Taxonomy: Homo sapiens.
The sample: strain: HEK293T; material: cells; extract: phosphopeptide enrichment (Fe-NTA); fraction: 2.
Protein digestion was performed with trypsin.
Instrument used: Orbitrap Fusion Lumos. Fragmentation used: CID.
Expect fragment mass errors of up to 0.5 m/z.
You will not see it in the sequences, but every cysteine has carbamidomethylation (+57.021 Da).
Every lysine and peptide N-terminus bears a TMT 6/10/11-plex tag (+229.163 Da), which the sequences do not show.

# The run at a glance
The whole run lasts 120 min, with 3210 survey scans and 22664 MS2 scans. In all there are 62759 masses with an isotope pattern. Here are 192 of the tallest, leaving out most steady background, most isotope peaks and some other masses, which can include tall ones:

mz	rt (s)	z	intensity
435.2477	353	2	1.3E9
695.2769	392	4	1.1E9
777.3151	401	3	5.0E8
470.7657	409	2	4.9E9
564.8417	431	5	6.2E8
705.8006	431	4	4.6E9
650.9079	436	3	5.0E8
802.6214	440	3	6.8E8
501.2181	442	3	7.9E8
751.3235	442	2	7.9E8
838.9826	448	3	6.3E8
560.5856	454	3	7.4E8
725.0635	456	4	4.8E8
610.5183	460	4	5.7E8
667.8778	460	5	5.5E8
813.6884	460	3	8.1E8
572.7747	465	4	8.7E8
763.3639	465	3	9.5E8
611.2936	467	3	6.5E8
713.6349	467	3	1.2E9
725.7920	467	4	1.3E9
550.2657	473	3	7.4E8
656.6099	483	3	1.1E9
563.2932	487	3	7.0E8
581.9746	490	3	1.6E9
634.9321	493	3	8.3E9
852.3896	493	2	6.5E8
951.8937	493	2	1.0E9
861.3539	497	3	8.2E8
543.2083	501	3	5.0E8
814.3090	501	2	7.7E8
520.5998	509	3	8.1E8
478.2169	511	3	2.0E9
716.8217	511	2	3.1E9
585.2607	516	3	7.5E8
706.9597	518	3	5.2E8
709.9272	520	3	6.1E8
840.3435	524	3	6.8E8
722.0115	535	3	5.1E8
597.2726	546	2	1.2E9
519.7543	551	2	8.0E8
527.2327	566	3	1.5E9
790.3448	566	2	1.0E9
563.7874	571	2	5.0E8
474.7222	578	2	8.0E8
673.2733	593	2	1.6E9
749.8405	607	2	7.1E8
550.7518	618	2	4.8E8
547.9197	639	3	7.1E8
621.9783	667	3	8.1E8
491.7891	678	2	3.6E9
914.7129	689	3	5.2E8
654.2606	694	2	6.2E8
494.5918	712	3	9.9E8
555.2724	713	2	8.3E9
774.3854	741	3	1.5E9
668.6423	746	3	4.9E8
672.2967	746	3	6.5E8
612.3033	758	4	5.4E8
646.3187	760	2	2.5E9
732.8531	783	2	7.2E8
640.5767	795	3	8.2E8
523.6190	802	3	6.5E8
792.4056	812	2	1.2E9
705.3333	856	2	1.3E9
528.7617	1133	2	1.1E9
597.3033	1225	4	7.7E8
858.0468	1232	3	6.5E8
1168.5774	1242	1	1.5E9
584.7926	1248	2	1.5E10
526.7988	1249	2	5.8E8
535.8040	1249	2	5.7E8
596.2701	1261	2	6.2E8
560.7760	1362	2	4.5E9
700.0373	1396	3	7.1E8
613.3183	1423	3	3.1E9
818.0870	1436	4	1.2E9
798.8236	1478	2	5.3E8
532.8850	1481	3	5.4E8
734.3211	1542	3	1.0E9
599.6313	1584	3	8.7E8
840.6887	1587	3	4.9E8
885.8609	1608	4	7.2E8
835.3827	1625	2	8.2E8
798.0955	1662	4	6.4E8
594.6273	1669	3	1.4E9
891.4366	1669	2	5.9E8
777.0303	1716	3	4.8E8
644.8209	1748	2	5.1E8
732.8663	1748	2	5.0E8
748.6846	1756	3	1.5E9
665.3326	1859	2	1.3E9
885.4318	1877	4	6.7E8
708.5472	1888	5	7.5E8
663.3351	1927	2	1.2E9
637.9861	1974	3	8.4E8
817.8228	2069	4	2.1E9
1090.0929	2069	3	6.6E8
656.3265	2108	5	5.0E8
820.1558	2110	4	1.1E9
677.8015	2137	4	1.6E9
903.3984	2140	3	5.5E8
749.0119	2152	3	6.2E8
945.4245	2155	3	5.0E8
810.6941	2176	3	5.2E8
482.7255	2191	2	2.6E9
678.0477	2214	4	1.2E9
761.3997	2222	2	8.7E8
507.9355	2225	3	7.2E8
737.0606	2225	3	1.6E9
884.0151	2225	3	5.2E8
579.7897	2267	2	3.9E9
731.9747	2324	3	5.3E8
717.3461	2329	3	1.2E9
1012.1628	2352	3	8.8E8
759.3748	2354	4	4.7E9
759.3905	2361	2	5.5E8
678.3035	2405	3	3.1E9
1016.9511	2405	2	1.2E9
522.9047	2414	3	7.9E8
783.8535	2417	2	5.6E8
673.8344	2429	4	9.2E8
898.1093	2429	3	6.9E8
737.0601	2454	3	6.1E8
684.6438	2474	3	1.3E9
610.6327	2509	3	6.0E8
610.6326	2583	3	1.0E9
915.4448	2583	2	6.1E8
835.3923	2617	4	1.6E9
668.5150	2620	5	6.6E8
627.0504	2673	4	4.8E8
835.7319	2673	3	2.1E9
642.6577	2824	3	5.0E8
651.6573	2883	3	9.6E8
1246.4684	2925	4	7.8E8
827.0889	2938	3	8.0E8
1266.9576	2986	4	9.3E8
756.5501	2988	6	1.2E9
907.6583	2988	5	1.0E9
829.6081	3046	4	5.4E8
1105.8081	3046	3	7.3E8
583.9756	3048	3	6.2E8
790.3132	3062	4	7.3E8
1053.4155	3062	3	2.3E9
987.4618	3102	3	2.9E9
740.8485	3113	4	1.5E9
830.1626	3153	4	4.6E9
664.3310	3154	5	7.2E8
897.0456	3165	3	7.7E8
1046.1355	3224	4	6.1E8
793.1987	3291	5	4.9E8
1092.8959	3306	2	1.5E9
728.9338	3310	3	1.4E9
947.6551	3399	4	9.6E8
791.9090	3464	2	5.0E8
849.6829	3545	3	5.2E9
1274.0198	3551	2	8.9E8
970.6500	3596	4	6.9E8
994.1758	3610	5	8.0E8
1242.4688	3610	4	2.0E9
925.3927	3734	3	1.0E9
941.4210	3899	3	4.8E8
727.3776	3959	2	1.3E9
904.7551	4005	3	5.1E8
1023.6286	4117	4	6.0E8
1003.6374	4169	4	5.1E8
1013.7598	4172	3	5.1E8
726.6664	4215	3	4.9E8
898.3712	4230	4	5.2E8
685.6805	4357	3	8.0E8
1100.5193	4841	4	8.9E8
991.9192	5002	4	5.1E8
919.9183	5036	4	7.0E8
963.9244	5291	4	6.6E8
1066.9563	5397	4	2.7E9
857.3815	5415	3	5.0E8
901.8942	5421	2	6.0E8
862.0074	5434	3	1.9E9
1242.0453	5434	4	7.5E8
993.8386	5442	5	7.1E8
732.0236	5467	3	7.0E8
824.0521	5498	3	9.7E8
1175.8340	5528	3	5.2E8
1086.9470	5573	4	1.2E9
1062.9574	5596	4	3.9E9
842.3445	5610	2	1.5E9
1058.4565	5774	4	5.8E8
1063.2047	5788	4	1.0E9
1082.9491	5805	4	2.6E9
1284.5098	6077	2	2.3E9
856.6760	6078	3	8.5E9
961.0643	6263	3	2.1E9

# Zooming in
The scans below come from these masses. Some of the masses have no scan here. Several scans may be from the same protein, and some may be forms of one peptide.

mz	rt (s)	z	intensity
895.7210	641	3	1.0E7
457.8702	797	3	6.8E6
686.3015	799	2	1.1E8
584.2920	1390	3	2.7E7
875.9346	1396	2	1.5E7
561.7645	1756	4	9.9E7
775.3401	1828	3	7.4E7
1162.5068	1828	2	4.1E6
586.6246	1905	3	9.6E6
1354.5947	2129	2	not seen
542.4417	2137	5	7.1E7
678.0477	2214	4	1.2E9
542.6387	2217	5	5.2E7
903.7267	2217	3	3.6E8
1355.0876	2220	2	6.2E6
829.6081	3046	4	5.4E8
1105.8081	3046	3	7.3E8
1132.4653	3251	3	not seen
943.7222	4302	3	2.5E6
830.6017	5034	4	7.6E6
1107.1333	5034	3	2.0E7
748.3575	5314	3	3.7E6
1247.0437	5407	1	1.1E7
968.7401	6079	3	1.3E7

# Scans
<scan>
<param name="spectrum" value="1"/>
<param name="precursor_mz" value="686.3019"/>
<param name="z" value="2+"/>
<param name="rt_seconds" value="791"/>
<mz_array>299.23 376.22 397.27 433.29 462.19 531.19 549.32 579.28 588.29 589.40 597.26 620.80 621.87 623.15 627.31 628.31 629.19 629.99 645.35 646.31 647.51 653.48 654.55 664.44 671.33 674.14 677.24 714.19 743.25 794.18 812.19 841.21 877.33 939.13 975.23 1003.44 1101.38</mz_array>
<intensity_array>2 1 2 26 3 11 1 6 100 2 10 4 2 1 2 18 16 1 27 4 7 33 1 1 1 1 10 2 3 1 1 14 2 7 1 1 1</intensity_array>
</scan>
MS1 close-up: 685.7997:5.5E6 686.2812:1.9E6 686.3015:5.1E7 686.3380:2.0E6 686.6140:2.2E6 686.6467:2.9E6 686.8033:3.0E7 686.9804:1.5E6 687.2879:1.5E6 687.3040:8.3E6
Labelled peaks:
433.29	y2+ +GK
645.35	y4+ +PD
397.27	b1+ +S[Phospho]
939.13	b5+
531.19	y3-NH3+
628.31	y4-NH3+
462.19	b2-H3PO4+
841.21	b5-H3PO4+
677.24	parent-H2O++
646.31	y4+ isotope
Assignment: S[Phospho]YS[Phospho]PDGK
Reliability: confident, 99%
Source protein: Matrin-3 (MATR3, P43243)

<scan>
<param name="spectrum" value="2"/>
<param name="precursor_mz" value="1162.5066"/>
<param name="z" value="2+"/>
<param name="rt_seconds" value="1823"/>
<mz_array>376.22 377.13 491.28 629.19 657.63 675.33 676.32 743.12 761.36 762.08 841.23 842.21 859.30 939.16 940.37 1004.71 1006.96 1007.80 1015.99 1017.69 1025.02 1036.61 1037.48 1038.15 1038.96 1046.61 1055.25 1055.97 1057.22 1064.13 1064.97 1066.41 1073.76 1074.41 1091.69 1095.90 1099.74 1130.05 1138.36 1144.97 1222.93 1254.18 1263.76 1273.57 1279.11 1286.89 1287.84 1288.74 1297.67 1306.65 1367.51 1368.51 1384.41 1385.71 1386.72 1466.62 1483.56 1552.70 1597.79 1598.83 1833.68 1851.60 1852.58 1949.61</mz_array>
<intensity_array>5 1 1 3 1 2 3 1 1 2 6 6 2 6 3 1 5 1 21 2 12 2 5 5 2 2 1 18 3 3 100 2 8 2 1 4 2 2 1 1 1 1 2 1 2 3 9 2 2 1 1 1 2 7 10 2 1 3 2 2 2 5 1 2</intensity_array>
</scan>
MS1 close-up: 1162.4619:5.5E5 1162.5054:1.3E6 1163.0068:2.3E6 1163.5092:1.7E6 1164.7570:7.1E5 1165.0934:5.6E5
Labelled peaks:
376.22	y1+ +K
675.33	y4+ +PSD
1385.71	y8+
939.16	b5+
1833.68	b11+
1287.84	y8-H3PO4+
629.19	b3-H3PO4+
841.23	b5-H3PO4+
377.13	y1+ isotope
1288.74	y8-H3PO4+ isotope
Assignment: S[Phospho]YS[Phospho]PDGKES[Phospho]PSDK
Reliability: possible, 50%
Competing matches: SY[Phospho]S[Phospho]PDGKES[Phospho]PSDK [unlikely, 20%]
These differ only in where the modification sits.
Source protein: Matrin-3 (MATR3, P43243), if the peptide is right

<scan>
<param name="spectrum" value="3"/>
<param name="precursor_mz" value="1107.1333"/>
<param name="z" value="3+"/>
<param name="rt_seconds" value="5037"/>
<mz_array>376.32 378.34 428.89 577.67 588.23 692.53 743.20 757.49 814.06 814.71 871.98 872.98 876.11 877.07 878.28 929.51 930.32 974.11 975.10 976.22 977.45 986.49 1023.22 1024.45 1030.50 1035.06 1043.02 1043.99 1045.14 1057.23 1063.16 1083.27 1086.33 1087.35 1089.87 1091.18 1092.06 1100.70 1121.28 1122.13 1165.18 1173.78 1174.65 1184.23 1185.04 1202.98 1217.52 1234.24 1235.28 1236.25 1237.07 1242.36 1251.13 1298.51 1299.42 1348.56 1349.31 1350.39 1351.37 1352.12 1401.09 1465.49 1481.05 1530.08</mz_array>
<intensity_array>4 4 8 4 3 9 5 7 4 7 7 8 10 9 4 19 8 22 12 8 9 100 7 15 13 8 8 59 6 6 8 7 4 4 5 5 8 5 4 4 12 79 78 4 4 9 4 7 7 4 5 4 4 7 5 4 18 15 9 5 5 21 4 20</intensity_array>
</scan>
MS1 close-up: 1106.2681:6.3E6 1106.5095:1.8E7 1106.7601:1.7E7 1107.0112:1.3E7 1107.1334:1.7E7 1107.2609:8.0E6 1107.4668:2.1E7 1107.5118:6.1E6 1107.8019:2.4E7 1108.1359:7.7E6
Labelled peaks:
974.11	y8+
1121.28	y9+ +F
1234.24	y10+ +L
1349.31	y11+ +D
378.34	b3++ +KPA
428.89	b4++ +T
1024.45	b6+ +PA
692.53	b9++ +EDD
871.98	b12++ +EDD
929.51	b13++ +D
1043.99	b15++ +ID
1173.78	b17++ +LF
876.11	y8-H3PO4+
1023.22	y9-H3PO4+
977.45	b14-NH3++ or b14-H2O++
975.10	y8+ isotope
1122.13	y9+ isotope
1235.28	y10+ isotope
1350.39	y11+ isotope
Assignment: KPATPAEDDEDDDIDLFGS[Phospho]DNEEED
Reliability: probable, 95%
Source protein: Elongation factor 1-delta (EEF1D, P29692)

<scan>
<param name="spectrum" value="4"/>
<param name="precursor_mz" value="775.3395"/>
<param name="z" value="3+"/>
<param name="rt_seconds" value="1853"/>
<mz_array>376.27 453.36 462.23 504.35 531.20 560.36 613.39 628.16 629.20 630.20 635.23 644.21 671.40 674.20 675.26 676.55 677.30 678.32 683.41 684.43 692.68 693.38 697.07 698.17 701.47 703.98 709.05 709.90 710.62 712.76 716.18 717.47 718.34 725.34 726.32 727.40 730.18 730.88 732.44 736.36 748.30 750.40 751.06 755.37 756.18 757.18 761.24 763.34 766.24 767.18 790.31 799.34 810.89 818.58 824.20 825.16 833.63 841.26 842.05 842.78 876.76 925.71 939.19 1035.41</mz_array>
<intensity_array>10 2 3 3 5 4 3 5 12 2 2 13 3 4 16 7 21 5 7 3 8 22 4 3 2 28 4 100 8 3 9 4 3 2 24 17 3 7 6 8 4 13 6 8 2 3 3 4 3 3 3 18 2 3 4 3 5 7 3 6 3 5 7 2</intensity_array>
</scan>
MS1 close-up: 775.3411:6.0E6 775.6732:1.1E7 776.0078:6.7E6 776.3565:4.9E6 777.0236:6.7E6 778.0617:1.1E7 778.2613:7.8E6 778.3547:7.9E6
Labelled peaks:
376.27	y1+ +K
675.26	y4+ +PSD
693.38	y8++
799.34	y10++ +PD
824.20	b4+
939.19	b5+ +D
677.30	b7++ +GK
750.40	y10-H3PO4++
462.23	b2-H3PO4+
629.20	b3-H3PO4+
726.32	b4-H3PO4+
841.26	b5-H3PO4+
630.20	b3-H3PO4+ isotope
Assignment: S[Phospho]YS[Phospho]PDGKES[Phospho]PSDK
Reliability: likely, 65%
Competing matches: S[Phospho]YS[Phospho]PDGKESPS[Phospho]DK [unlikely, 30%]
These differ only in where the modification sits.
Source protein: Matrin-3 (MATR3, P43243)

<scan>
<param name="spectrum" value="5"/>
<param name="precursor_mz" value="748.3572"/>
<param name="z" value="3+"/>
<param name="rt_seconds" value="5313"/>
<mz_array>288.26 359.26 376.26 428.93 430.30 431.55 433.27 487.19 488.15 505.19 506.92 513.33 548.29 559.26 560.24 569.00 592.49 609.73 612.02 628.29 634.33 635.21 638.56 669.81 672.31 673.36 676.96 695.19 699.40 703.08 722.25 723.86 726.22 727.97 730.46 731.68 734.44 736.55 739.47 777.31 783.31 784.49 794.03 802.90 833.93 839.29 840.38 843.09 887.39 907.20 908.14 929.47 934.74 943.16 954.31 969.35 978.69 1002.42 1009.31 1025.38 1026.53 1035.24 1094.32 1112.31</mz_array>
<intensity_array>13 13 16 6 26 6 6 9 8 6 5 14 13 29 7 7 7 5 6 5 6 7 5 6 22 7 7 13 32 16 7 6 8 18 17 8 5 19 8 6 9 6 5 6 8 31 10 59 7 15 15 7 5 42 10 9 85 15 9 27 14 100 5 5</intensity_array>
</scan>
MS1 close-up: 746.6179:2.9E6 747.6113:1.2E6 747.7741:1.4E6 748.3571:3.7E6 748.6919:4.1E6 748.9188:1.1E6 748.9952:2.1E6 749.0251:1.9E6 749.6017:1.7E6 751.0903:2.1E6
Labelled peaks:
288.26	y2+ +IR
359.26	y3+ +A
430.30	y4+ +A
559.26	y5+ +E
672.31	y6+ +L
887.39	y8+ +SQ
1002.42	y9+ +D
609.73	y11++ +SE
703.08	y13++ +DA
726.22	b4+
839.29	b5+ +I
954.31	b6+ +D
1025.38	b7+ +A
513.33	b7++
1112.31	b8+ +S
722.25	b11++ +EDS
843.09	b13++ +QL
907.20	b14++ +E
943.16	b15++ +A
978.69	b16++ +A
1035.24	b17++ +I
783.31	y7-NH3+
628.29	b4-H3PO4+
669.81	b10-H2O++
777.31	b12-H2O++
794.03	b13-H3PO4++
833.93	b13-H2O++
929.47	b16-H3PO4++
969.35	b16-H2O++
560.24	y5+ isotope
840.38	b5+ isotope
1026.53	b7+ isotope
Assignment: SES[Phospho]LIDASEDSQLEAAIR
Reliability: likely, 70%
Competing matches: S[Phospho]ESLIDASEDSQLEAAIR [unlikely, 25%]
These differ only in where the modification sits.
Source protein: UBX domain-containing protein 7 (UBXN7, O94888)

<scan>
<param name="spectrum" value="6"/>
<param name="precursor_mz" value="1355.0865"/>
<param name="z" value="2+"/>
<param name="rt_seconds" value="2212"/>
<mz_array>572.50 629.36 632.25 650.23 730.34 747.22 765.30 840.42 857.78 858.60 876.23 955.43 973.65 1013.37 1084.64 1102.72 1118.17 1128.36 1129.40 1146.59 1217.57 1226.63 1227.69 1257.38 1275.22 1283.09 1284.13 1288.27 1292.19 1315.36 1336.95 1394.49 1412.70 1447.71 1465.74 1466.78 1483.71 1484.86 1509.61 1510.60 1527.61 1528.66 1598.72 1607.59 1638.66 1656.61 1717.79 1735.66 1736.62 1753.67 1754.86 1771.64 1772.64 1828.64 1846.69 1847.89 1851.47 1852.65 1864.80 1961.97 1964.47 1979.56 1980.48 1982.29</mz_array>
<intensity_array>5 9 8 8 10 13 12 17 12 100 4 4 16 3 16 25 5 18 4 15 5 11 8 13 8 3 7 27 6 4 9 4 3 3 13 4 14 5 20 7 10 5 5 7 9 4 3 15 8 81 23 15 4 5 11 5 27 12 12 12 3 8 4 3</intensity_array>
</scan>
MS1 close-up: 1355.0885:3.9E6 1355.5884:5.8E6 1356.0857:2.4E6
Labelled peaks:
572.50	y3+ +PVK
629.36	y4+ +G
650.23	b4+
765.30	b5+ +D
1146.59	b8+ +EHD
1412.70	b10+ +EH
1527.61	b11+ +D
1656.61	b12+ +E
1771.64	b13+ +N[Deamidated]
1828.64	b14+ +G
840.42	y7-H3PO4+
955.43	y8-H3PO4+
1084.64	y9-H3PO4+
1465.74	y12-H3PO4+
1717.79	y14-H3PO4+
1846.69	y15-H3PO4+
1961.97	y16-H3PO4+
632.25	b4-H2O+
747.22	b5-H2O+
876.23	b6-H2O+
1013.37	b7-H2O+
1128.36	b8-H2O+
1257.38	b9-H2O+
1394.49	b10-H2O+
1509.61	b11-H2O+
1638.66	b12-H2O+
1753.67	b13-H2O+
1129.40	b8-H2O+ isotope
1466.78	y12-H3PO4+ isotope
1510.60	b11-H2O+ isotope
1528.66	b11+ isotope
1754.86	b13-H2O+ isotope
1772.64	b13+ isotope
Assignment: FASDDEHDEHDEN[Deamidated]GAT[Phospho]GPVK
Reliability: probable, 90%
Source protein: Lupus La protein (SSB, P05455)

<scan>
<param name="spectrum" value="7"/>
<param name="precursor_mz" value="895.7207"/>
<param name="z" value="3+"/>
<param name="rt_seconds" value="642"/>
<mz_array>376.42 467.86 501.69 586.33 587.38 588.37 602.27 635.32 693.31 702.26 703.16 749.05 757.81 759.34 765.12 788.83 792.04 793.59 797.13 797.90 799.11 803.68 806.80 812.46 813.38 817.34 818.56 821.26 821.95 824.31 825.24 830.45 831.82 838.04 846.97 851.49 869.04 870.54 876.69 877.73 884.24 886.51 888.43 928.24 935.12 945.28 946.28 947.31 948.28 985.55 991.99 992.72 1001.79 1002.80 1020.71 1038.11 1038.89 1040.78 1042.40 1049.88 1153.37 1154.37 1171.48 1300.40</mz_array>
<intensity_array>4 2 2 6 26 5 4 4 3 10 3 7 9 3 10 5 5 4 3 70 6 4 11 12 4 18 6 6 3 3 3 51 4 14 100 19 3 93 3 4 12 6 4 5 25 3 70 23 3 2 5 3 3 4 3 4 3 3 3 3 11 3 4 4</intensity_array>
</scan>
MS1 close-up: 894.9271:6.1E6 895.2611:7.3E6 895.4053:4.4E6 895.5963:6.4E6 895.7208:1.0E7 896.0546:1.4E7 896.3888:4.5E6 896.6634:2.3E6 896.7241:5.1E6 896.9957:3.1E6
Labelled peaks:
587.38	y3+ +PNK
702.26	y4+ +D
888.43	y6+ +AD
693.31	y10++
757.81	y11++ +E
870.54	y14++ +PGA
1042.40	y17++ +NTE
602.27	b3+ +NEE
946.28	b6+ +NTE
1300.40	b10+
1153.37	b9-H2O+
817.34	y5+ or b5+
935.12	y15++ or b15++
588.37	y3+ isotope
703.16	y4+ isotope
947.31	b6+ isotope
Assignment: NEENTEPGAES[Phospho]SENADDPNK
Reliability: likely, 65%
Competing matches: NEENTEPGAESS[Phospho]ENADDPNK [unlikely, 30%]
These differ only in where the modification sits.
Source protein: Matrin-3 (MATR3, P43243)

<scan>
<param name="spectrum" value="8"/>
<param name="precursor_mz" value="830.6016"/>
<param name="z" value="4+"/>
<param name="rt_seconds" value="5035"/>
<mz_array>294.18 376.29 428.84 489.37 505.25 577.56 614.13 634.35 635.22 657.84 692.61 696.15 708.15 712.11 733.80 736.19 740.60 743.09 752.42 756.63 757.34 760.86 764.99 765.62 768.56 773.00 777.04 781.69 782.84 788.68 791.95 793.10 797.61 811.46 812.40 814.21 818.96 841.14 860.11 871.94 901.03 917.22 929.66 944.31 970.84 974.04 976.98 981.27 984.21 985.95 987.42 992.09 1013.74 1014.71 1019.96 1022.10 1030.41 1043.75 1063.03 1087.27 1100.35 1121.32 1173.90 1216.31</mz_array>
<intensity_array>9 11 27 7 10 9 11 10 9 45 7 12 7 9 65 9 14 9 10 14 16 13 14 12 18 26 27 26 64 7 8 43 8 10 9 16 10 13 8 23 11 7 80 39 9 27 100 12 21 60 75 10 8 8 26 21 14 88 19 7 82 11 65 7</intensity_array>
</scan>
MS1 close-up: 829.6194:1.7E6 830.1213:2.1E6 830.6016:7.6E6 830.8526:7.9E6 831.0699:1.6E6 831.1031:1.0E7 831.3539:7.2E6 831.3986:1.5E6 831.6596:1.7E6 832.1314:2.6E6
The same neutral mass as scan 3, at another charge and at about the same time. Shared peaks include scan 3's b4++, b9++, b12++, b13++, b15++, b17++, y8+ and y9+.
Labelled peaks:
917.22	y7+
974.04	y8+ +G
1121.32	y9+ +F
294.18	b1++ +K
428.84	b4++ +PAT
577.56	b7++ +PAE
692.61	b9++ +DD
871.94	b12++ +EDD
929.66	b13++ +D
985.95	b14++ +I
1043.75	b15++ +D
1100.35	b16++ +L
1173.90	b17++ +F
1216.31	y10-H2O+
Assignment: KPATPAEDDEDDDIDLFGS[Phospho]DNEEED
Reliability: confident, 99%
Source protein: Elongation factor 1-delta (EEF1D, P29692)

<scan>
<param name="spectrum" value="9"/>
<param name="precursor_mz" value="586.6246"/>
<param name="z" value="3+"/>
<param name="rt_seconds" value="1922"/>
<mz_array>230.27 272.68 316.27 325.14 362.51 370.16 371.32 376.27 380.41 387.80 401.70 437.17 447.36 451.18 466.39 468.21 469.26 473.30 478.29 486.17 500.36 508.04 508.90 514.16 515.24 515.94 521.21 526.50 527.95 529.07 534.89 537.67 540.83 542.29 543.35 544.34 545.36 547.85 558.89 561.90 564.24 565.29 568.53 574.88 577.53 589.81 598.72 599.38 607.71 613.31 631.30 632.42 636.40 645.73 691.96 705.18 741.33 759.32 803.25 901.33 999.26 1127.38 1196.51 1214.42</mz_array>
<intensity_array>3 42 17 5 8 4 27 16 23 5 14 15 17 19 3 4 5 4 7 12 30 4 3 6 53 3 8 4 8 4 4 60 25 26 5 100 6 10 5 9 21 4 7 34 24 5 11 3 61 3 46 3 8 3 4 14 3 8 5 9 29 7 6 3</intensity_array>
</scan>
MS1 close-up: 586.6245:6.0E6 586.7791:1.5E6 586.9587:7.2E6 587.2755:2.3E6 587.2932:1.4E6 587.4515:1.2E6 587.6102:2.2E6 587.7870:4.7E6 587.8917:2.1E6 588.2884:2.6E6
Labelled peaks:
376.27	y1+ +K
447.36	y2+ +A
544.34	y3+ +P
272.68	y3++
631.30	y4+ +S
316.27	y4++
759.32	y5+ +Q
380.41	y5++
478.29	y7++ +PV
561.90	y8++ +S[Phospho]
645.73	y10++ +PA
468.21	b2+ +S[Phospho]A
636.40	b4+ +PA
803.25	b5+ +S[Phospho]
999.26	b7+ +PV
500.36	b7++
1127.38	b8+ +Q
564.24	b8++
1214.42	b9+ +S
607.71	b9++
691.96	b11++ +PA
613.31	y4-H2O+
741.33	y5-H2O+
370.16	b2-H3PO4+
705.18	b5-H3PO4+
401.70	b6-H3PO4++
901.33	b7-H3PO4+
515.24	b8-H3PO4++
1196.51	b9-H2O+
558.89	b9-H3PO4++
598.72	b9-H2O++
545.36	y3+ isotope
Assignment: S[Phospho]APAS[Phospho]PVQSPAK
Reliability: confident, 99%
Source protein: Beta-adducin (ADD2, P35612)

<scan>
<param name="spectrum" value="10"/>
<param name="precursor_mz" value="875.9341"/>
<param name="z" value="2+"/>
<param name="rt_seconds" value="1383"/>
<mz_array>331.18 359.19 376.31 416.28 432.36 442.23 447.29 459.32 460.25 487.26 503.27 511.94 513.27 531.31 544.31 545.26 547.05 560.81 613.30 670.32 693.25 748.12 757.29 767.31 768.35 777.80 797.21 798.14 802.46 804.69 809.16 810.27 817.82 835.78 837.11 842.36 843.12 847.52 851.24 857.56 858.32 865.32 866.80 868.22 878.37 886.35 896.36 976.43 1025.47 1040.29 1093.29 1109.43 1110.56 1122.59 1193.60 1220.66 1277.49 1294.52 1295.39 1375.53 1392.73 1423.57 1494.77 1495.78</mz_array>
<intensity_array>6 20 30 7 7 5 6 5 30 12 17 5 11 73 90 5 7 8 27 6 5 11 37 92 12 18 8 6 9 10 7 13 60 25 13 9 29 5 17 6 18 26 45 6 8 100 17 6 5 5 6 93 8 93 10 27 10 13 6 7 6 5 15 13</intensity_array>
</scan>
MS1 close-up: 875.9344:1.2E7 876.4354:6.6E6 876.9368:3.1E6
Labelled peaks:
376.31	y1+ +K
447.29	y2+ +A
544.31	y3+ +P
865.32	y6+ +PGS[Phospho]
1220.66	y9+ +PEE
1392.73	y11+ +TA
359.19	b1+ +E
460.25	b2+ +T
531.31	b3+ +A
757.29	b5+ +PE
886.35	b6+ +E
613.30	y4-H3PO4+
693.25	y4-H2O+
670.32	y5-H3PO4+
767.31	y6-H3PO4+
847.52	y6-H2O+
896.36	y7-H3PO4+
976.43	y7-H2O+
1025.47	y8-H3PO4+
1122.59	y9-H3PO4+
1193.60	y10-H3PO4+
1294.52	y11-H3PO4+
442.23	b2-H2O+
513.27	b3-H2O+
868.22	b6-H2O+
1109.43	b9-H3PO4+
1277.49	b11-H3PO4+
331.18	a1+
432.36	a2+
503.27	a3+
866.80	parent-H2O++
545.26	y3+ isotope
1110.56	b9-H3PO4+ isotope
1295.39	y11-H3PO4+ isotope
Assignment: ETAPEEPGS[Phospho]PAK
Reliability: confident, 99%
Source protein: Beta-adducin (ADD2, P35612)

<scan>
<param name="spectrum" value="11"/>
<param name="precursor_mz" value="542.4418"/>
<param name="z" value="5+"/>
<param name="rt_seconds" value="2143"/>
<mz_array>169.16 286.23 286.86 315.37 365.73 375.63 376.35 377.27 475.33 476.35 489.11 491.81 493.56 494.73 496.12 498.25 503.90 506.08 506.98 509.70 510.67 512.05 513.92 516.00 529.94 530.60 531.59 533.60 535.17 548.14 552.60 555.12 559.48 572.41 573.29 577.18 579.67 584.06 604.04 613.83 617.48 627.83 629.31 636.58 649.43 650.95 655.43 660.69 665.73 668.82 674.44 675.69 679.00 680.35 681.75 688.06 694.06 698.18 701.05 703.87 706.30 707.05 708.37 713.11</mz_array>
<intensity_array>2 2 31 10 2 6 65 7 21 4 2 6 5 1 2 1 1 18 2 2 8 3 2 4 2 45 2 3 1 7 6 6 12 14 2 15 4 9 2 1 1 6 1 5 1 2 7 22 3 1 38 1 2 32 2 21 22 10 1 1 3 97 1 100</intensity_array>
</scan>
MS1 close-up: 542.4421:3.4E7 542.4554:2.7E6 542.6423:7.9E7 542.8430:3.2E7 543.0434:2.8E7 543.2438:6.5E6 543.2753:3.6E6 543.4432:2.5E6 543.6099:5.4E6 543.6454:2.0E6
Labelled peaks:
376.35	y1+ +K
475.33	y2+ +V
572.41	y3+ +P
286.86	y3++
315.37	y4++ +G
707.05	b10++
694.06	b16+++
713.11	b17+++ +G
680.35	b17-H3PO4+++
476.35	y2+ isotope
573.29	y3+ isotope
Assignment: FASDDEHDEHDENGAT[Phospho]GPVK
Reliability: likely, 65%
Competing matches: FAS[Phospho]DDEHDEHDENGATGPVK [unlikely, 35%]
These differ only in where the modification sits.
Source protein: Lupus La protein (SSB, P05455)

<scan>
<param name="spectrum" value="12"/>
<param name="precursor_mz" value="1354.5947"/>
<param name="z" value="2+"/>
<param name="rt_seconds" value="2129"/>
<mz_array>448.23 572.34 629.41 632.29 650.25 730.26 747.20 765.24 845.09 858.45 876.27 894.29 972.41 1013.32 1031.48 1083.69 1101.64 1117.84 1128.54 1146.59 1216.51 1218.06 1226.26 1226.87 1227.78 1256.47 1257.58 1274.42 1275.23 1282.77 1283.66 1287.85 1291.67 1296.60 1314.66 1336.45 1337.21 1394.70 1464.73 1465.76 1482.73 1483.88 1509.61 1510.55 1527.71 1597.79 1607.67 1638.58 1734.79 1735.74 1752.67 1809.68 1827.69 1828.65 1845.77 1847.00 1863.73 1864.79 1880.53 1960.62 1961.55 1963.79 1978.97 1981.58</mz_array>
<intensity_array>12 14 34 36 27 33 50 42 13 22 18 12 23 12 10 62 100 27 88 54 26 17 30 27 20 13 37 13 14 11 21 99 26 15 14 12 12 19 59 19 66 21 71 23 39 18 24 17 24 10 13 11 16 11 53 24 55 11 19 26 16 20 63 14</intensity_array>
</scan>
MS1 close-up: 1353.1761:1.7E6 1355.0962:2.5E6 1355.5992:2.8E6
Labelled peaks:
572.34	y3+ +PVK
629.41	y4+ +G
858.45	y7+ +GAT
972.41	y8+ +N
1101.64	y9+ +E
1216.51	y10+ +D
1482.73	y12+ +EH
1597.79	y13+ +D
1734.79	y14+ +H
1863.73	y15+ +E
1978.97	y16+ +D
448.23	b2+ +FA
730.26	b4+ +S[Phospho]D
845.09	b5+ +D
1226.26	b8+ +EHD
1607.67	b11+ +EHD
632.29	b4-H3PO4+
747.20	b5-H3PO4+
876.27	b6-H3PO4+
1013.32	b7-H3PO4+
1128.54	b8-H3PO4+
1257.58	b9-H3PO4+
1394.70	b10-H3PO4+
1509.61	b11-H3PO4+
1638.58	b12-H3PO4+
1752.67	b13-H3PO4+
1809.68	b14-H3PO4+
1960.62	b15-H2O+
1483.88	y12+ isotope
1510.55	b11-H3PO4+ isotope
1735.74	y14+ isotope
1864.79	y15+ isotope
1961.55	b15-H2O+ isotope
Assignment: FAS[Phospho]DDEHDEHDENGATGPVK
Reliability: confident, 99%
Source protein: Lupus La protein (SSB, P05455)

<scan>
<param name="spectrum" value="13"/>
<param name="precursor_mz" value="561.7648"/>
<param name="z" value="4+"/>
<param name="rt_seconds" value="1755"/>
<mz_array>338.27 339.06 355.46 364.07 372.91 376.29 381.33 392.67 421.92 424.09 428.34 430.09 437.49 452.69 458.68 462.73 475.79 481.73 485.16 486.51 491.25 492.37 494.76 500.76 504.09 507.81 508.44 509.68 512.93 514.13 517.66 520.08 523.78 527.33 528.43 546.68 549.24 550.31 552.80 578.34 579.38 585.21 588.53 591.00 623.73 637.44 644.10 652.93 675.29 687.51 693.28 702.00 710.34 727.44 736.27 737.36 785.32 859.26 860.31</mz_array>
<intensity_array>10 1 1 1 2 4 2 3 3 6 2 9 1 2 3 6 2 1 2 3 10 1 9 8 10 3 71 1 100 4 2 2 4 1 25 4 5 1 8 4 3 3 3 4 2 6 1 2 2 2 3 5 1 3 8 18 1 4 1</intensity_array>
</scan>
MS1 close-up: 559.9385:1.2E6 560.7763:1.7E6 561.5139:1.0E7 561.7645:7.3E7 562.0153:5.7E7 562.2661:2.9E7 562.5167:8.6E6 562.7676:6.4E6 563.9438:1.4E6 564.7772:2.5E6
Labelled peaks:
376.29	y1+ +K
491.25	y2+ +D
578.34	y3+ +S
338.27	y4++ +P
859.26	b5+
458.68	b6++ +G
549.24	b3-H3PO4+
588.53	b7-H3PO4++
736.27	b9-H3PO4++
430.09	y8-H3PO4+++ or b5++
492.37	y2+ isotope
550.31	b3-H3PO4+ isotope
860.31	b5+ isotope
Assignment: SYS[Phospho]PDGKES[Phospho]PSDK
Reliability: likely, 75%
Competing matches: S[Phospho]YSPDGKES[Phospho]PSDK [unlikely, 25%]
These differ only in where the modification sits.
Source protein: Matrin-3 (MATR3, P43243)

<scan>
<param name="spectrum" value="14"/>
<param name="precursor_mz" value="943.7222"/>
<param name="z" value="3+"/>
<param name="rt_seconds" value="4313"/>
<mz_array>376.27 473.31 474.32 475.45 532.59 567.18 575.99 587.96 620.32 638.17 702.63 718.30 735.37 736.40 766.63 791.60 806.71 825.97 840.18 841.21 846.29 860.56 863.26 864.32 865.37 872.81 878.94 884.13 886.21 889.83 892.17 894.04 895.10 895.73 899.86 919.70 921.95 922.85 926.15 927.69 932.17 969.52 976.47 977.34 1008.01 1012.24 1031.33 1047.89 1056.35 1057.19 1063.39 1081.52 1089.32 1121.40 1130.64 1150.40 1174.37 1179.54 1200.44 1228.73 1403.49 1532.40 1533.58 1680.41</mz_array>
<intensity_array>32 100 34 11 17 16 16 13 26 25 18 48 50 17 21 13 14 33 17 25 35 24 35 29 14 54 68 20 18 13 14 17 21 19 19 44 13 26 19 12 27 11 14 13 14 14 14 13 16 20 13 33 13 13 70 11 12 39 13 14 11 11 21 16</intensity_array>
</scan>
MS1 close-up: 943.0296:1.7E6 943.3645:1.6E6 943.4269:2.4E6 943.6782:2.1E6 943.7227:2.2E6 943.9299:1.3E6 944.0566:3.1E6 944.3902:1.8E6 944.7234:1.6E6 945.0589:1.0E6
Labelled peaks:
376.27	y1+ +K
473.31	y2+ +P
620.32	y3+ +M[Oxidation]
735.37	y4+ +D
863.26	y5+ +Q
976.47	y6+ +L
575.99	y8++ +SS
567.18	b3+ +S[Phospho]VA
1403.49	b9+
1532.40	b10+ +E
766.63	b10++
840.18	b11++ +F
884.13	b12++ +S
1047.89	b15++ +SLQ
1174.37	b8-H3PO4+
791.60	b11-H3PO4++
1056.35	b16-H3PO4++
927.69	y13++ or b13++
474.32	y2+ isotope
736.40	y4+ isotope
Assignment: S[Phospho]VAS[Phospho]NQS[Phospho]EMEFSSLQDM[Oxidation]PK
Reliability: probable, 90%
Source protein: Cell cycle and apoptosis regulator protein 2 (CCAR2, Q8N163)

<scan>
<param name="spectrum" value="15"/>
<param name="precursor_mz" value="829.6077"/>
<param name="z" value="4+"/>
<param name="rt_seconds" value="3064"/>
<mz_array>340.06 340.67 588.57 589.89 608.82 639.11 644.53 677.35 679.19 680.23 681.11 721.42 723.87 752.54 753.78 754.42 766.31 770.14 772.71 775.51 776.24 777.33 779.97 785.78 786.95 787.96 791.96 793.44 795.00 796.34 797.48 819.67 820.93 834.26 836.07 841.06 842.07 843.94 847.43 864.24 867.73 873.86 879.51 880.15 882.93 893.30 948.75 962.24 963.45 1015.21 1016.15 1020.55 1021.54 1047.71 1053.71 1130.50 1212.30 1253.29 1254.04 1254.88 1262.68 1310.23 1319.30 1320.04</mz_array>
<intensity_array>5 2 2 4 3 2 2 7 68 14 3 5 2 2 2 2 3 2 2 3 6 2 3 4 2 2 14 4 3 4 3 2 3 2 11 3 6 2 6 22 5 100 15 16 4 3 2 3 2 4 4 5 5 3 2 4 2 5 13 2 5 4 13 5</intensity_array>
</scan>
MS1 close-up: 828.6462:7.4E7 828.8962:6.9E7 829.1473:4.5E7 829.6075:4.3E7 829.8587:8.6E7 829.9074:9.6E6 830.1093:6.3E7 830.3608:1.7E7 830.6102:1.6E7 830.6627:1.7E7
Labelled peaks:
679.19	y5+
791.96	y6+ +I
893.30	y7+ +T
879.51	y12++
776.24	b5+
962.24	b7+ +AD
680.23	y5+ isotope
777.33	b5+ isotope
Assignment: DTSENADGQS[Phospho]DENKDDYTIPDEYR
Reliability: probable, 90%
Source protein: Matrin-3 (MATR3, P43243)

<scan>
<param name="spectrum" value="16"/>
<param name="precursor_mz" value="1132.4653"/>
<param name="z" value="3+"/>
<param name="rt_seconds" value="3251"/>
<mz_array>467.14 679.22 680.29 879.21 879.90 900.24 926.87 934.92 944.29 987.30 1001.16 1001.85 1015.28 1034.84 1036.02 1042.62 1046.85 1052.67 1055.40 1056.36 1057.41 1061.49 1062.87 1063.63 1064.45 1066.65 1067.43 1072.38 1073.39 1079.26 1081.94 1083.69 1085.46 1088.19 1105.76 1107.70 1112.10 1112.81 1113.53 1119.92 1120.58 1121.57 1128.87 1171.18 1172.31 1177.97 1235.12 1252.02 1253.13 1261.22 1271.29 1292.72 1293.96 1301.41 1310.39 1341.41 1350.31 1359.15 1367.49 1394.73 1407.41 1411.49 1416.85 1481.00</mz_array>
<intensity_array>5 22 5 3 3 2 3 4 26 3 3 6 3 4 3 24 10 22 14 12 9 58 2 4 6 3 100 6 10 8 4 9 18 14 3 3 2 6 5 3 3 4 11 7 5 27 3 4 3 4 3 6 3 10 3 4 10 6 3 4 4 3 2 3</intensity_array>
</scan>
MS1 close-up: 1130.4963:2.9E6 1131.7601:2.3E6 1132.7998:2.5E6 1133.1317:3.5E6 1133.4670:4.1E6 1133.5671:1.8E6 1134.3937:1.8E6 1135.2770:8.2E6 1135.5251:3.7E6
Labelled peaks:
467.14	y3+ +EYR
679.22	y5+ +PD
1085.46	y15++
1177.97	y17++ +GQ
1235.12	y18++ +D
1055.40	b14++
1112.81	b15++ +D
1252.02	b17++ +DY
1128.87	y17-H3PO4++
1411.49	b11-H3PO4+
1121.57	b16-H3PO4++
944.29	b7-H3PO4+ or y13++
1046.85	b14-NH3++ or b14-H2O++
1350.31	b19-H2O++ or b19-NH3++
680.29	y5+ isotope
Assignment: DTS[Phospho]ENADGQS[Phospho]DENKDDYTIPDEYR
Reliability: likely, 65%
Competing matches: DT[Phospho]SENADGQS[Phospho]DENKDDYTIPDEYR [unlikely, 30%]
These differ only in where the modification sits.
Source protein: Matrin-3 (MATR3, P43243)

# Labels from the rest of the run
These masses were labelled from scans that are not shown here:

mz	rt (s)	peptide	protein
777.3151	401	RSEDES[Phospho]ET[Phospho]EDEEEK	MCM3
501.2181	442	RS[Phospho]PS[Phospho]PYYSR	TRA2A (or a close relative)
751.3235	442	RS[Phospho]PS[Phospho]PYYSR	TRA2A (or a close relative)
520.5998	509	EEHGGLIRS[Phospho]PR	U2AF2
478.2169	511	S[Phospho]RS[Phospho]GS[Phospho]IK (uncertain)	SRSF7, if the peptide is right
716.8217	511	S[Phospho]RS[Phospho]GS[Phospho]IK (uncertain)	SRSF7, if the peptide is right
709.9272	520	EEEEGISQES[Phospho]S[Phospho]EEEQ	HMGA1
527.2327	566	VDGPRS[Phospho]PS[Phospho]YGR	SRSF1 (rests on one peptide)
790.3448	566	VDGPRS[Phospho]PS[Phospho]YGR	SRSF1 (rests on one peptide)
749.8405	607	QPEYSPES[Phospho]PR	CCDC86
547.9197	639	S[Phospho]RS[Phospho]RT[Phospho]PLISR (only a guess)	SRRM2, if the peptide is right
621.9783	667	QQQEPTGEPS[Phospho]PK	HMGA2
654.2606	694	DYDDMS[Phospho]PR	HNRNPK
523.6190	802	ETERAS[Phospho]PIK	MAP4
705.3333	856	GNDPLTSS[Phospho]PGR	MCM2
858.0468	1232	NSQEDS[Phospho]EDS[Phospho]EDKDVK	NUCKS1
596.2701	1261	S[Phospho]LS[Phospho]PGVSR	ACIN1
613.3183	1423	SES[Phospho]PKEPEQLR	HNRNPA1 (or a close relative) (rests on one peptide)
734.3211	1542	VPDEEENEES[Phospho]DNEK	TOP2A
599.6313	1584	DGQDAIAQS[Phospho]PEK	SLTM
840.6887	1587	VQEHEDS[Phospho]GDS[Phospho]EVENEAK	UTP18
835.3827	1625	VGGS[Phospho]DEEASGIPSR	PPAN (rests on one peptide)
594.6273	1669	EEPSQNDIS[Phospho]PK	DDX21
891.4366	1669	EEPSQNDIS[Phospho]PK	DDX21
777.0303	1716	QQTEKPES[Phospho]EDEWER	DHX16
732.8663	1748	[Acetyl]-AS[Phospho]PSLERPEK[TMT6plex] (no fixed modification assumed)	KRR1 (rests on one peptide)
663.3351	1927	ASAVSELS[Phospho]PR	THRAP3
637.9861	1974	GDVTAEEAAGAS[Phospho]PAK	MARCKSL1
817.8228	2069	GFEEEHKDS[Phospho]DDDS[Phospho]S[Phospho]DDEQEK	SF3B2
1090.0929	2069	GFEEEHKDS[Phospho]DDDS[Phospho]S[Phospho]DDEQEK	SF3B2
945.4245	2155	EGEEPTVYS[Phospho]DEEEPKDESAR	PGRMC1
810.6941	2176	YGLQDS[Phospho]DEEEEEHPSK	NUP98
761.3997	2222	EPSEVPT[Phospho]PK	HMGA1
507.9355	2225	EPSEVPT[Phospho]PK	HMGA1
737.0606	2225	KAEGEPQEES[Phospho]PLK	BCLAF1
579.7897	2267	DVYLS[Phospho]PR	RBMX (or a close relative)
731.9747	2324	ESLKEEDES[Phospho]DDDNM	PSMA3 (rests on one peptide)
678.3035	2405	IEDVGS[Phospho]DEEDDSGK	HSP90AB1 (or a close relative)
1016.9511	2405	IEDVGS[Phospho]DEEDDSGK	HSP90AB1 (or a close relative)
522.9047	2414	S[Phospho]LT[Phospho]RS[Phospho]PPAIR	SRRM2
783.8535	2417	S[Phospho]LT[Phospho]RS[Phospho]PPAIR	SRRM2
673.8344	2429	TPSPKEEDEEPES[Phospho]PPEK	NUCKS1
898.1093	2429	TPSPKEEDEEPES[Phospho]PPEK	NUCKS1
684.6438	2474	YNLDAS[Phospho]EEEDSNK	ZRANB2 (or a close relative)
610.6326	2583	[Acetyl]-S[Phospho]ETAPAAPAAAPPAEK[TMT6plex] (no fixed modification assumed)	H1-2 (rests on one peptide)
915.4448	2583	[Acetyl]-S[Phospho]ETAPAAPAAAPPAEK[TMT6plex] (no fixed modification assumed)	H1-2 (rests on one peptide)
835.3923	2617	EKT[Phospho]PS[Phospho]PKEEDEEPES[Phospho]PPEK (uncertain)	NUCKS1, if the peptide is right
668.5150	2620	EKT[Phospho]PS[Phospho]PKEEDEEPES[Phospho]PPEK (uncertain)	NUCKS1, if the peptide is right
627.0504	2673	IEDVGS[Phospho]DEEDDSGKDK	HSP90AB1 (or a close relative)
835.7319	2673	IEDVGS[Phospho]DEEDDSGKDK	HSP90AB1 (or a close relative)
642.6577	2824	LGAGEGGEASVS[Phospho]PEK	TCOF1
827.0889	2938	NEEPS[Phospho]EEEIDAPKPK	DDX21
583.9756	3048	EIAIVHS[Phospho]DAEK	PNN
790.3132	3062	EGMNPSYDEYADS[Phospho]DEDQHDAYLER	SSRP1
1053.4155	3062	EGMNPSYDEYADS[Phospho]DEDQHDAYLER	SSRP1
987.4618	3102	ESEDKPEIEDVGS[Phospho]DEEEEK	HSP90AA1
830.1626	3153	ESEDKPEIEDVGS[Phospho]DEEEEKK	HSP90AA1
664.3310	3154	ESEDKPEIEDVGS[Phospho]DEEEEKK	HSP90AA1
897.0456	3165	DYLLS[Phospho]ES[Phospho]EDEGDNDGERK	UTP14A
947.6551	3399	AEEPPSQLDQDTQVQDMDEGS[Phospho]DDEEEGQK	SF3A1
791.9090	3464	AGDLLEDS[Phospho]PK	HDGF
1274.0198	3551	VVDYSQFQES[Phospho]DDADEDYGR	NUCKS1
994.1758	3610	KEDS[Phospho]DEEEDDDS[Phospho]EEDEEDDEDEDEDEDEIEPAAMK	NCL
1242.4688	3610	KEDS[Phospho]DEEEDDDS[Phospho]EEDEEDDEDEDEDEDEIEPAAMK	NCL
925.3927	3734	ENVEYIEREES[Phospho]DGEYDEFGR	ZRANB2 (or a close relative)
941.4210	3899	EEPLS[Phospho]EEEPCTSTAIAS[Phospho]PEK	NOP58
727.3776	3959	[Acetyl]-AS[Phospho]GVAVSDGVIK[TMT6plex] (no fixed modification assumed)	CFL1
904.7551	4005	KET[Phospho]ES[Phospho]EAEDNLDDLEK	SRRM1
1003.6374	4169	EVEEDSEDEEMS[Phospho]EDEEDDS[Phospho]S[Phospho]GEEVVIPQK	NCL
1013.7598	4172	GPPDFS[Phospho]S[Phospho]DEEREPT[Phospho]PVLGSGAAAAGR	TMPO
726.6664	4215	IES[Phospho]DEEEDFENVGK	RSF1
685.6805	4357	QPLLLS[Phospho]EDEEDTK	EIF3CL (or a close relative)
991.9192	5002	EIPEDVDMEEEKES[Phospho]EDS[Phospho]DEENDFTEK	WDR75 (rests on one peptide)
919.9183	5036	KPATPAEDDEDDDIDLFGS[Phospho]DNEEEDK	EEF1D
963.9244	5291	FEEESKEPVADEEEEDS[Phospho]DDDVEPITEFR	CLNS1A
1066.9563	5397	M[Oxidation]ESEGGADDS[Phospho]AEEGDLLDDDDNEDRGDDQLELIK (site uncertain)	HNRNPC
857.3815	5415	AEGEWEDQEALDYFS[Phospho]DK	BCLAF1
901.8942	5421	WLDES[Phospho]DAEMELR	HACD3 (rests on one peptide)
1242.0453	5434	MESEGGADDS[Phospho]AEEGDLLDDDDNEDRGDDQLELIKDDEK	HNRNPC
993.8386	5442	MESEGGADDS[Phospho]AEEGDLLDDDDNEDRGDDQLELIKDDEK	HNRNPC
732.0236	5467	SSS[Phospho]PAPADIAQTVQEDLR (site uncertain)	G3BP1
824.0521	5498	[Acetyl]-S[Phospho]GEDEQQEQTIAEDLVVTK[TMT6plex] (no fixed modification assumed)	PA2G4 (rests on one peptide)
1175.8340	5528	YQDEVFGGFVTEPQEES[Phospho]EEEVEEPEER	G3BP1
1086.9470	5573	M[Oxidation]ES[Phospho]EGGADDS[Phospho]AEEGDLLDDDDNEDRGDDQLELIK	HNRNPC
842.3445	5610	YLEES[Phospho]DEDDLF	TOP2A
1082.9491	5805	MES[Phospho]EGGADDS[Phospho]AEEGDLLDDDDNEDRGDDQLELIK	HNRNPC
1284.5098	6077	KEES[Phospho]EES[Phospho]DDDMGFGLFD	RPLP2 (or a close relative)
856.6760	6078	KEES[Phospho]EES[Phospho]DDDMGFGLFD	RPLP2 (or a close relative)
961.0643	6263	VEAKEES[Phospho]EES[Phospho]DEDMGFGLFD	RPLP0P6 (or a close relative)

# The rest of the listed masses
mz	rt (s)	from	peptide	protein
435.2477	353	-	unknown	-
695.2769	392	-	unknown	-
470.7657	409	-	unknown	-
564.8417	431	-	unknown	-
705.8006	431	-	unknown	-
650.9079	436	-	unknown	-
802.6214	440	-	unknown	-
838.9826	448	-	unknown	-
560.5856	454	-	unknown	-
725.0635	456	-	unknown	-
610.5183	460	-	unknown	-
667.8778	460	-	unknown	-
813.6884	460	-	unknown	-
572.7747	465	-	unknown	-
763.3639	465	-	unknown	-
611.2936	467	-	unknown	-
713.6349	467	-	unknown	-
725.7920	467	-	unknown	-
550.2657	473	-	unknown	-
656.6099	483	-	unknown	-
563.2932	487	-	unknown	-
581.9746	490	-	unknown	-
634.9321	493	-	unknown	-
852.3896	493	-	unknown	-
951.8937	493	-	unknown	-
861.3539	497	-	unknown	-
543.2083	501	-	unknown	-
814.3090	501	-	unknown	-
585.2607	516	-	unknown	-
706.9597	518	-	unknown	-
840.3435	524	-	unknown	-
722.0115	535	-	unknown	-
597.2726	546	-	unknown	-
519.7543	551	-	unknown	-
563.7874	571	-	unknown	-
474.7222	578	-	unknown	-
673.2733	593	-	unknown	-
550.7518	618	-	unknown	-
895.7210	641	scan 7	NEENTEPGAES[Phospho]SENADDPNK (site uncertain)	MATR3
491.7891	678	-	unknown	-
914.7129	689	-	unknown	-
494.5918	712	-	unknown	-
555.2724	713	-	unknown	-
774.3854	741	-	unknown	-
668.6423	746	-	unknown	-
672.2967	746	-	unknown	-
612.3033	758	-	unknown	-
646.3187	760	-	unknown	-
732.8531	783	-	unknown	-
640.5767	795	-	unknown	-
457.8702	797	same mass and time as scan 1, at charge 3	S[Phospho]YS[Phospho]PDGK	MATR3
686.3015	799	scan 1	S[Phospho]YS[Phospho]PDGK	MATR3
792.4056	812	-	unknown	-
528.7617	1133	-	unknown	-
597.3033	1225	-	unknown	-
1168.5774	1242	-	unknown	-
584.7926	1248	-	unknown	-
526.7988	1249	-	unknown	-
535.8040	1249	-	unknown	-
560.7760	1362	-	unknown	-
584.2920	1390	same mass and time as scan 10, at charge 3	ETAPEEPGS[Phospho]PAK	ADD2
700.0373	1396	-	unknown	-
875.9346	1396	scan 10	ETAPEEPGS[Phospho]PAK	ADD2
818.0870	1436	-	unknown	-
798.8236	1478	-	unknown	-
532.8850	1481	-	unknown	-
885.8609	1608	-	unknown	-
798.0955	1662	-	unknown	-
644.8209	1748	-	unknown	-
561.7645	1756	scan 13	SYS[Phospho]PDGKES[Phospho]PSDK (site uncertain)	MATR3
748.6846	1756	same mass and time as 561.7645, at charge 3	SYS[Phospho]PDGKES[Phospho]PSDK (site uncertain)	MATR3
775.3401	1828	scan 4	S[Phospho]YS[Phospho]PDGKES[Phospho]PSDK (site uncertain)	MATR3
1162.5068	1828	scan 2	S[Phospho]YS[Phospho]PDGKES[Phospho]PSDK (uncertain)	MATR3, if the peptide is right
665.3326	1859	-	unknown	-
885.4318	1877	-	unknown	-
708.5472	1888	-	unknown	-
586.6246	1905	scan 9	S[Phospho]APAS[Phospho]PVQSPAK	ADD2
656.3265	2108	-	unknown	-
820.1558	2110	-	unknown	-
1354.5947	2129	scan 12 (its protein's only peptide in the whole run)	FAS[Phospho]DDEHDEHDENGATGPVK	SSB (rests on one peptide)
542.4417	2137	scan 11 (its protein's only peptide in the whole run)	FASDDEHDEHDENGAT[Phospho]GPVK (site uncertain)	SSB (rests on one peptide)
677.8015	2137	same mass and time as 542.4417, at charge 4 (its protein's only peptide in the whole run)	FASDDEHDEHDENGAT[Phospho]GPVK (site uncertain)	SSB (rests on one peptide)
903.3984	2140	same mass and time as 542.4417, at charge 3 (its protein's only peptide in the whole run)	FASDDEHDEHDENGAT[Phospho]GPVK (site uncertain)	SSB (rests on one peptide)
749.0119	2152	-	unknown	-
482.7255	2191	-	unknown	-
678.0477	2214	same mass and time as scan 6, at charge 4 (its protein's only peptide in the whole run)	FASDDEHDEHDEN[Deamidated]GAT[Phospho]GPVK	SSB (rests on one peptide)
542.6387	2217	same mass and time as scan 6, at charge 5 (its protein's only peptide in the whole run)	FASDDEHDEHDEN[Deamidated]GAT[Phospho]GPVK	SSB (rests on one peptide)
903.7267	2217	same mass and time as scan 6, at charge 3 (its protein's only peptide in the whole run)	FASDDEHDEHDEN[Deamidated]GAT[Phospho]GPVK	SSB (rests on one peptide)
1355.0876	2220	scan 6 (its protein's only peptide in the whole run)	FASDDEHDEHDEN[Deamidated]GAT[Phospho]GPVK	SSB (rests on one peptide)
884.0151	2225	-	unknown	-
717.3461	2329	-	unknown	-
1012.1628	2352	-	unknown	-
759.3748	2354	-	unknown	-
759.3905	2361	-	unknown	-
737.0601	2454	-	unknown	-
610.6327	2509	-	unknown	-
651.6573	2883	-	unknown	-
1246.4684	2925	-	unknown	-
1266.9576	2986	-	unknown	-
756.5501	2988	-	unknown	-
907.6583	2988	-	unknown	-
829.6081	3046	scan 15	DTSENADGQS[Phospho]DENKDDYTIPDEYR	MATR3
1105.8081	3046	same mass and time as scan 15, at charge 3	DTSENADGQS[Phospho]DENKDDYTIPDEYR	MATR3
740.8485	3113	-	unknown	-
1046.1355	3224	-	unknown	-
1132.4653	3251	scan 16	DTS[Phospho]ENADGQS[Phospho]DENKDDYTIPDEYR (site uncertain)	MATR3
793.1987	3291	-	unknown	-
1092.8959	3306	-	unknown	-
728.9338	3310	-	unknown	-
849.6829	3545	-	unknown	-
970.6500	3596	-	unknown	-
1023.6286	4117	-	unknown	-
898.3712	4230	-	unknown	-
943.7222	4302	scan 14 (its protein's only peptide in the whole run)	S[Phospho]VAS[Phospho]NQS[Phospho]EMEFSSLQDM[Oxidation]PK	CCAR2 (rests on one peptide)
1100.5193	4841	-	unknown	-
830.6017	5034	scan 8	KPATPAEDDEDDDIDLFGS[Phospho]DNEEED	EEF1D
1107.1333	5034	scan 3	KPATPAEDDEDDDIDLFGS[Phospho]DNEEED	EEF1D
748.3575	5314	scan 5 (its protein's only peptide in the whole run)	SES[Phospho]LIDASEDSQLEAAIR (site uncertain)	UBXN7 (rests on one peptide)
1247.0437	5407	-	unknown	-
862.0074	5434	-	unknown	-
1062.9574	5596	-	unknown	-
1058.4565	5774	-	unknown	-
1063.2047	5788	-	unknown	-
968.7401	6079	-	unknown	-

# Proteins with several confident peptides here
- Scans 1, 4, 7, 13, 15 and 16: 4 peptides of Matrin-3 (MATR3, P43243). These scans cover residues 596-608 and 737-780 of its 847 residues. Scan 2 may belong here too.
- Scans 9 and 10: 2 peptides of Beta-adducin (ADD2, P35612). These scans cover residues 584-607 of its 726 residues.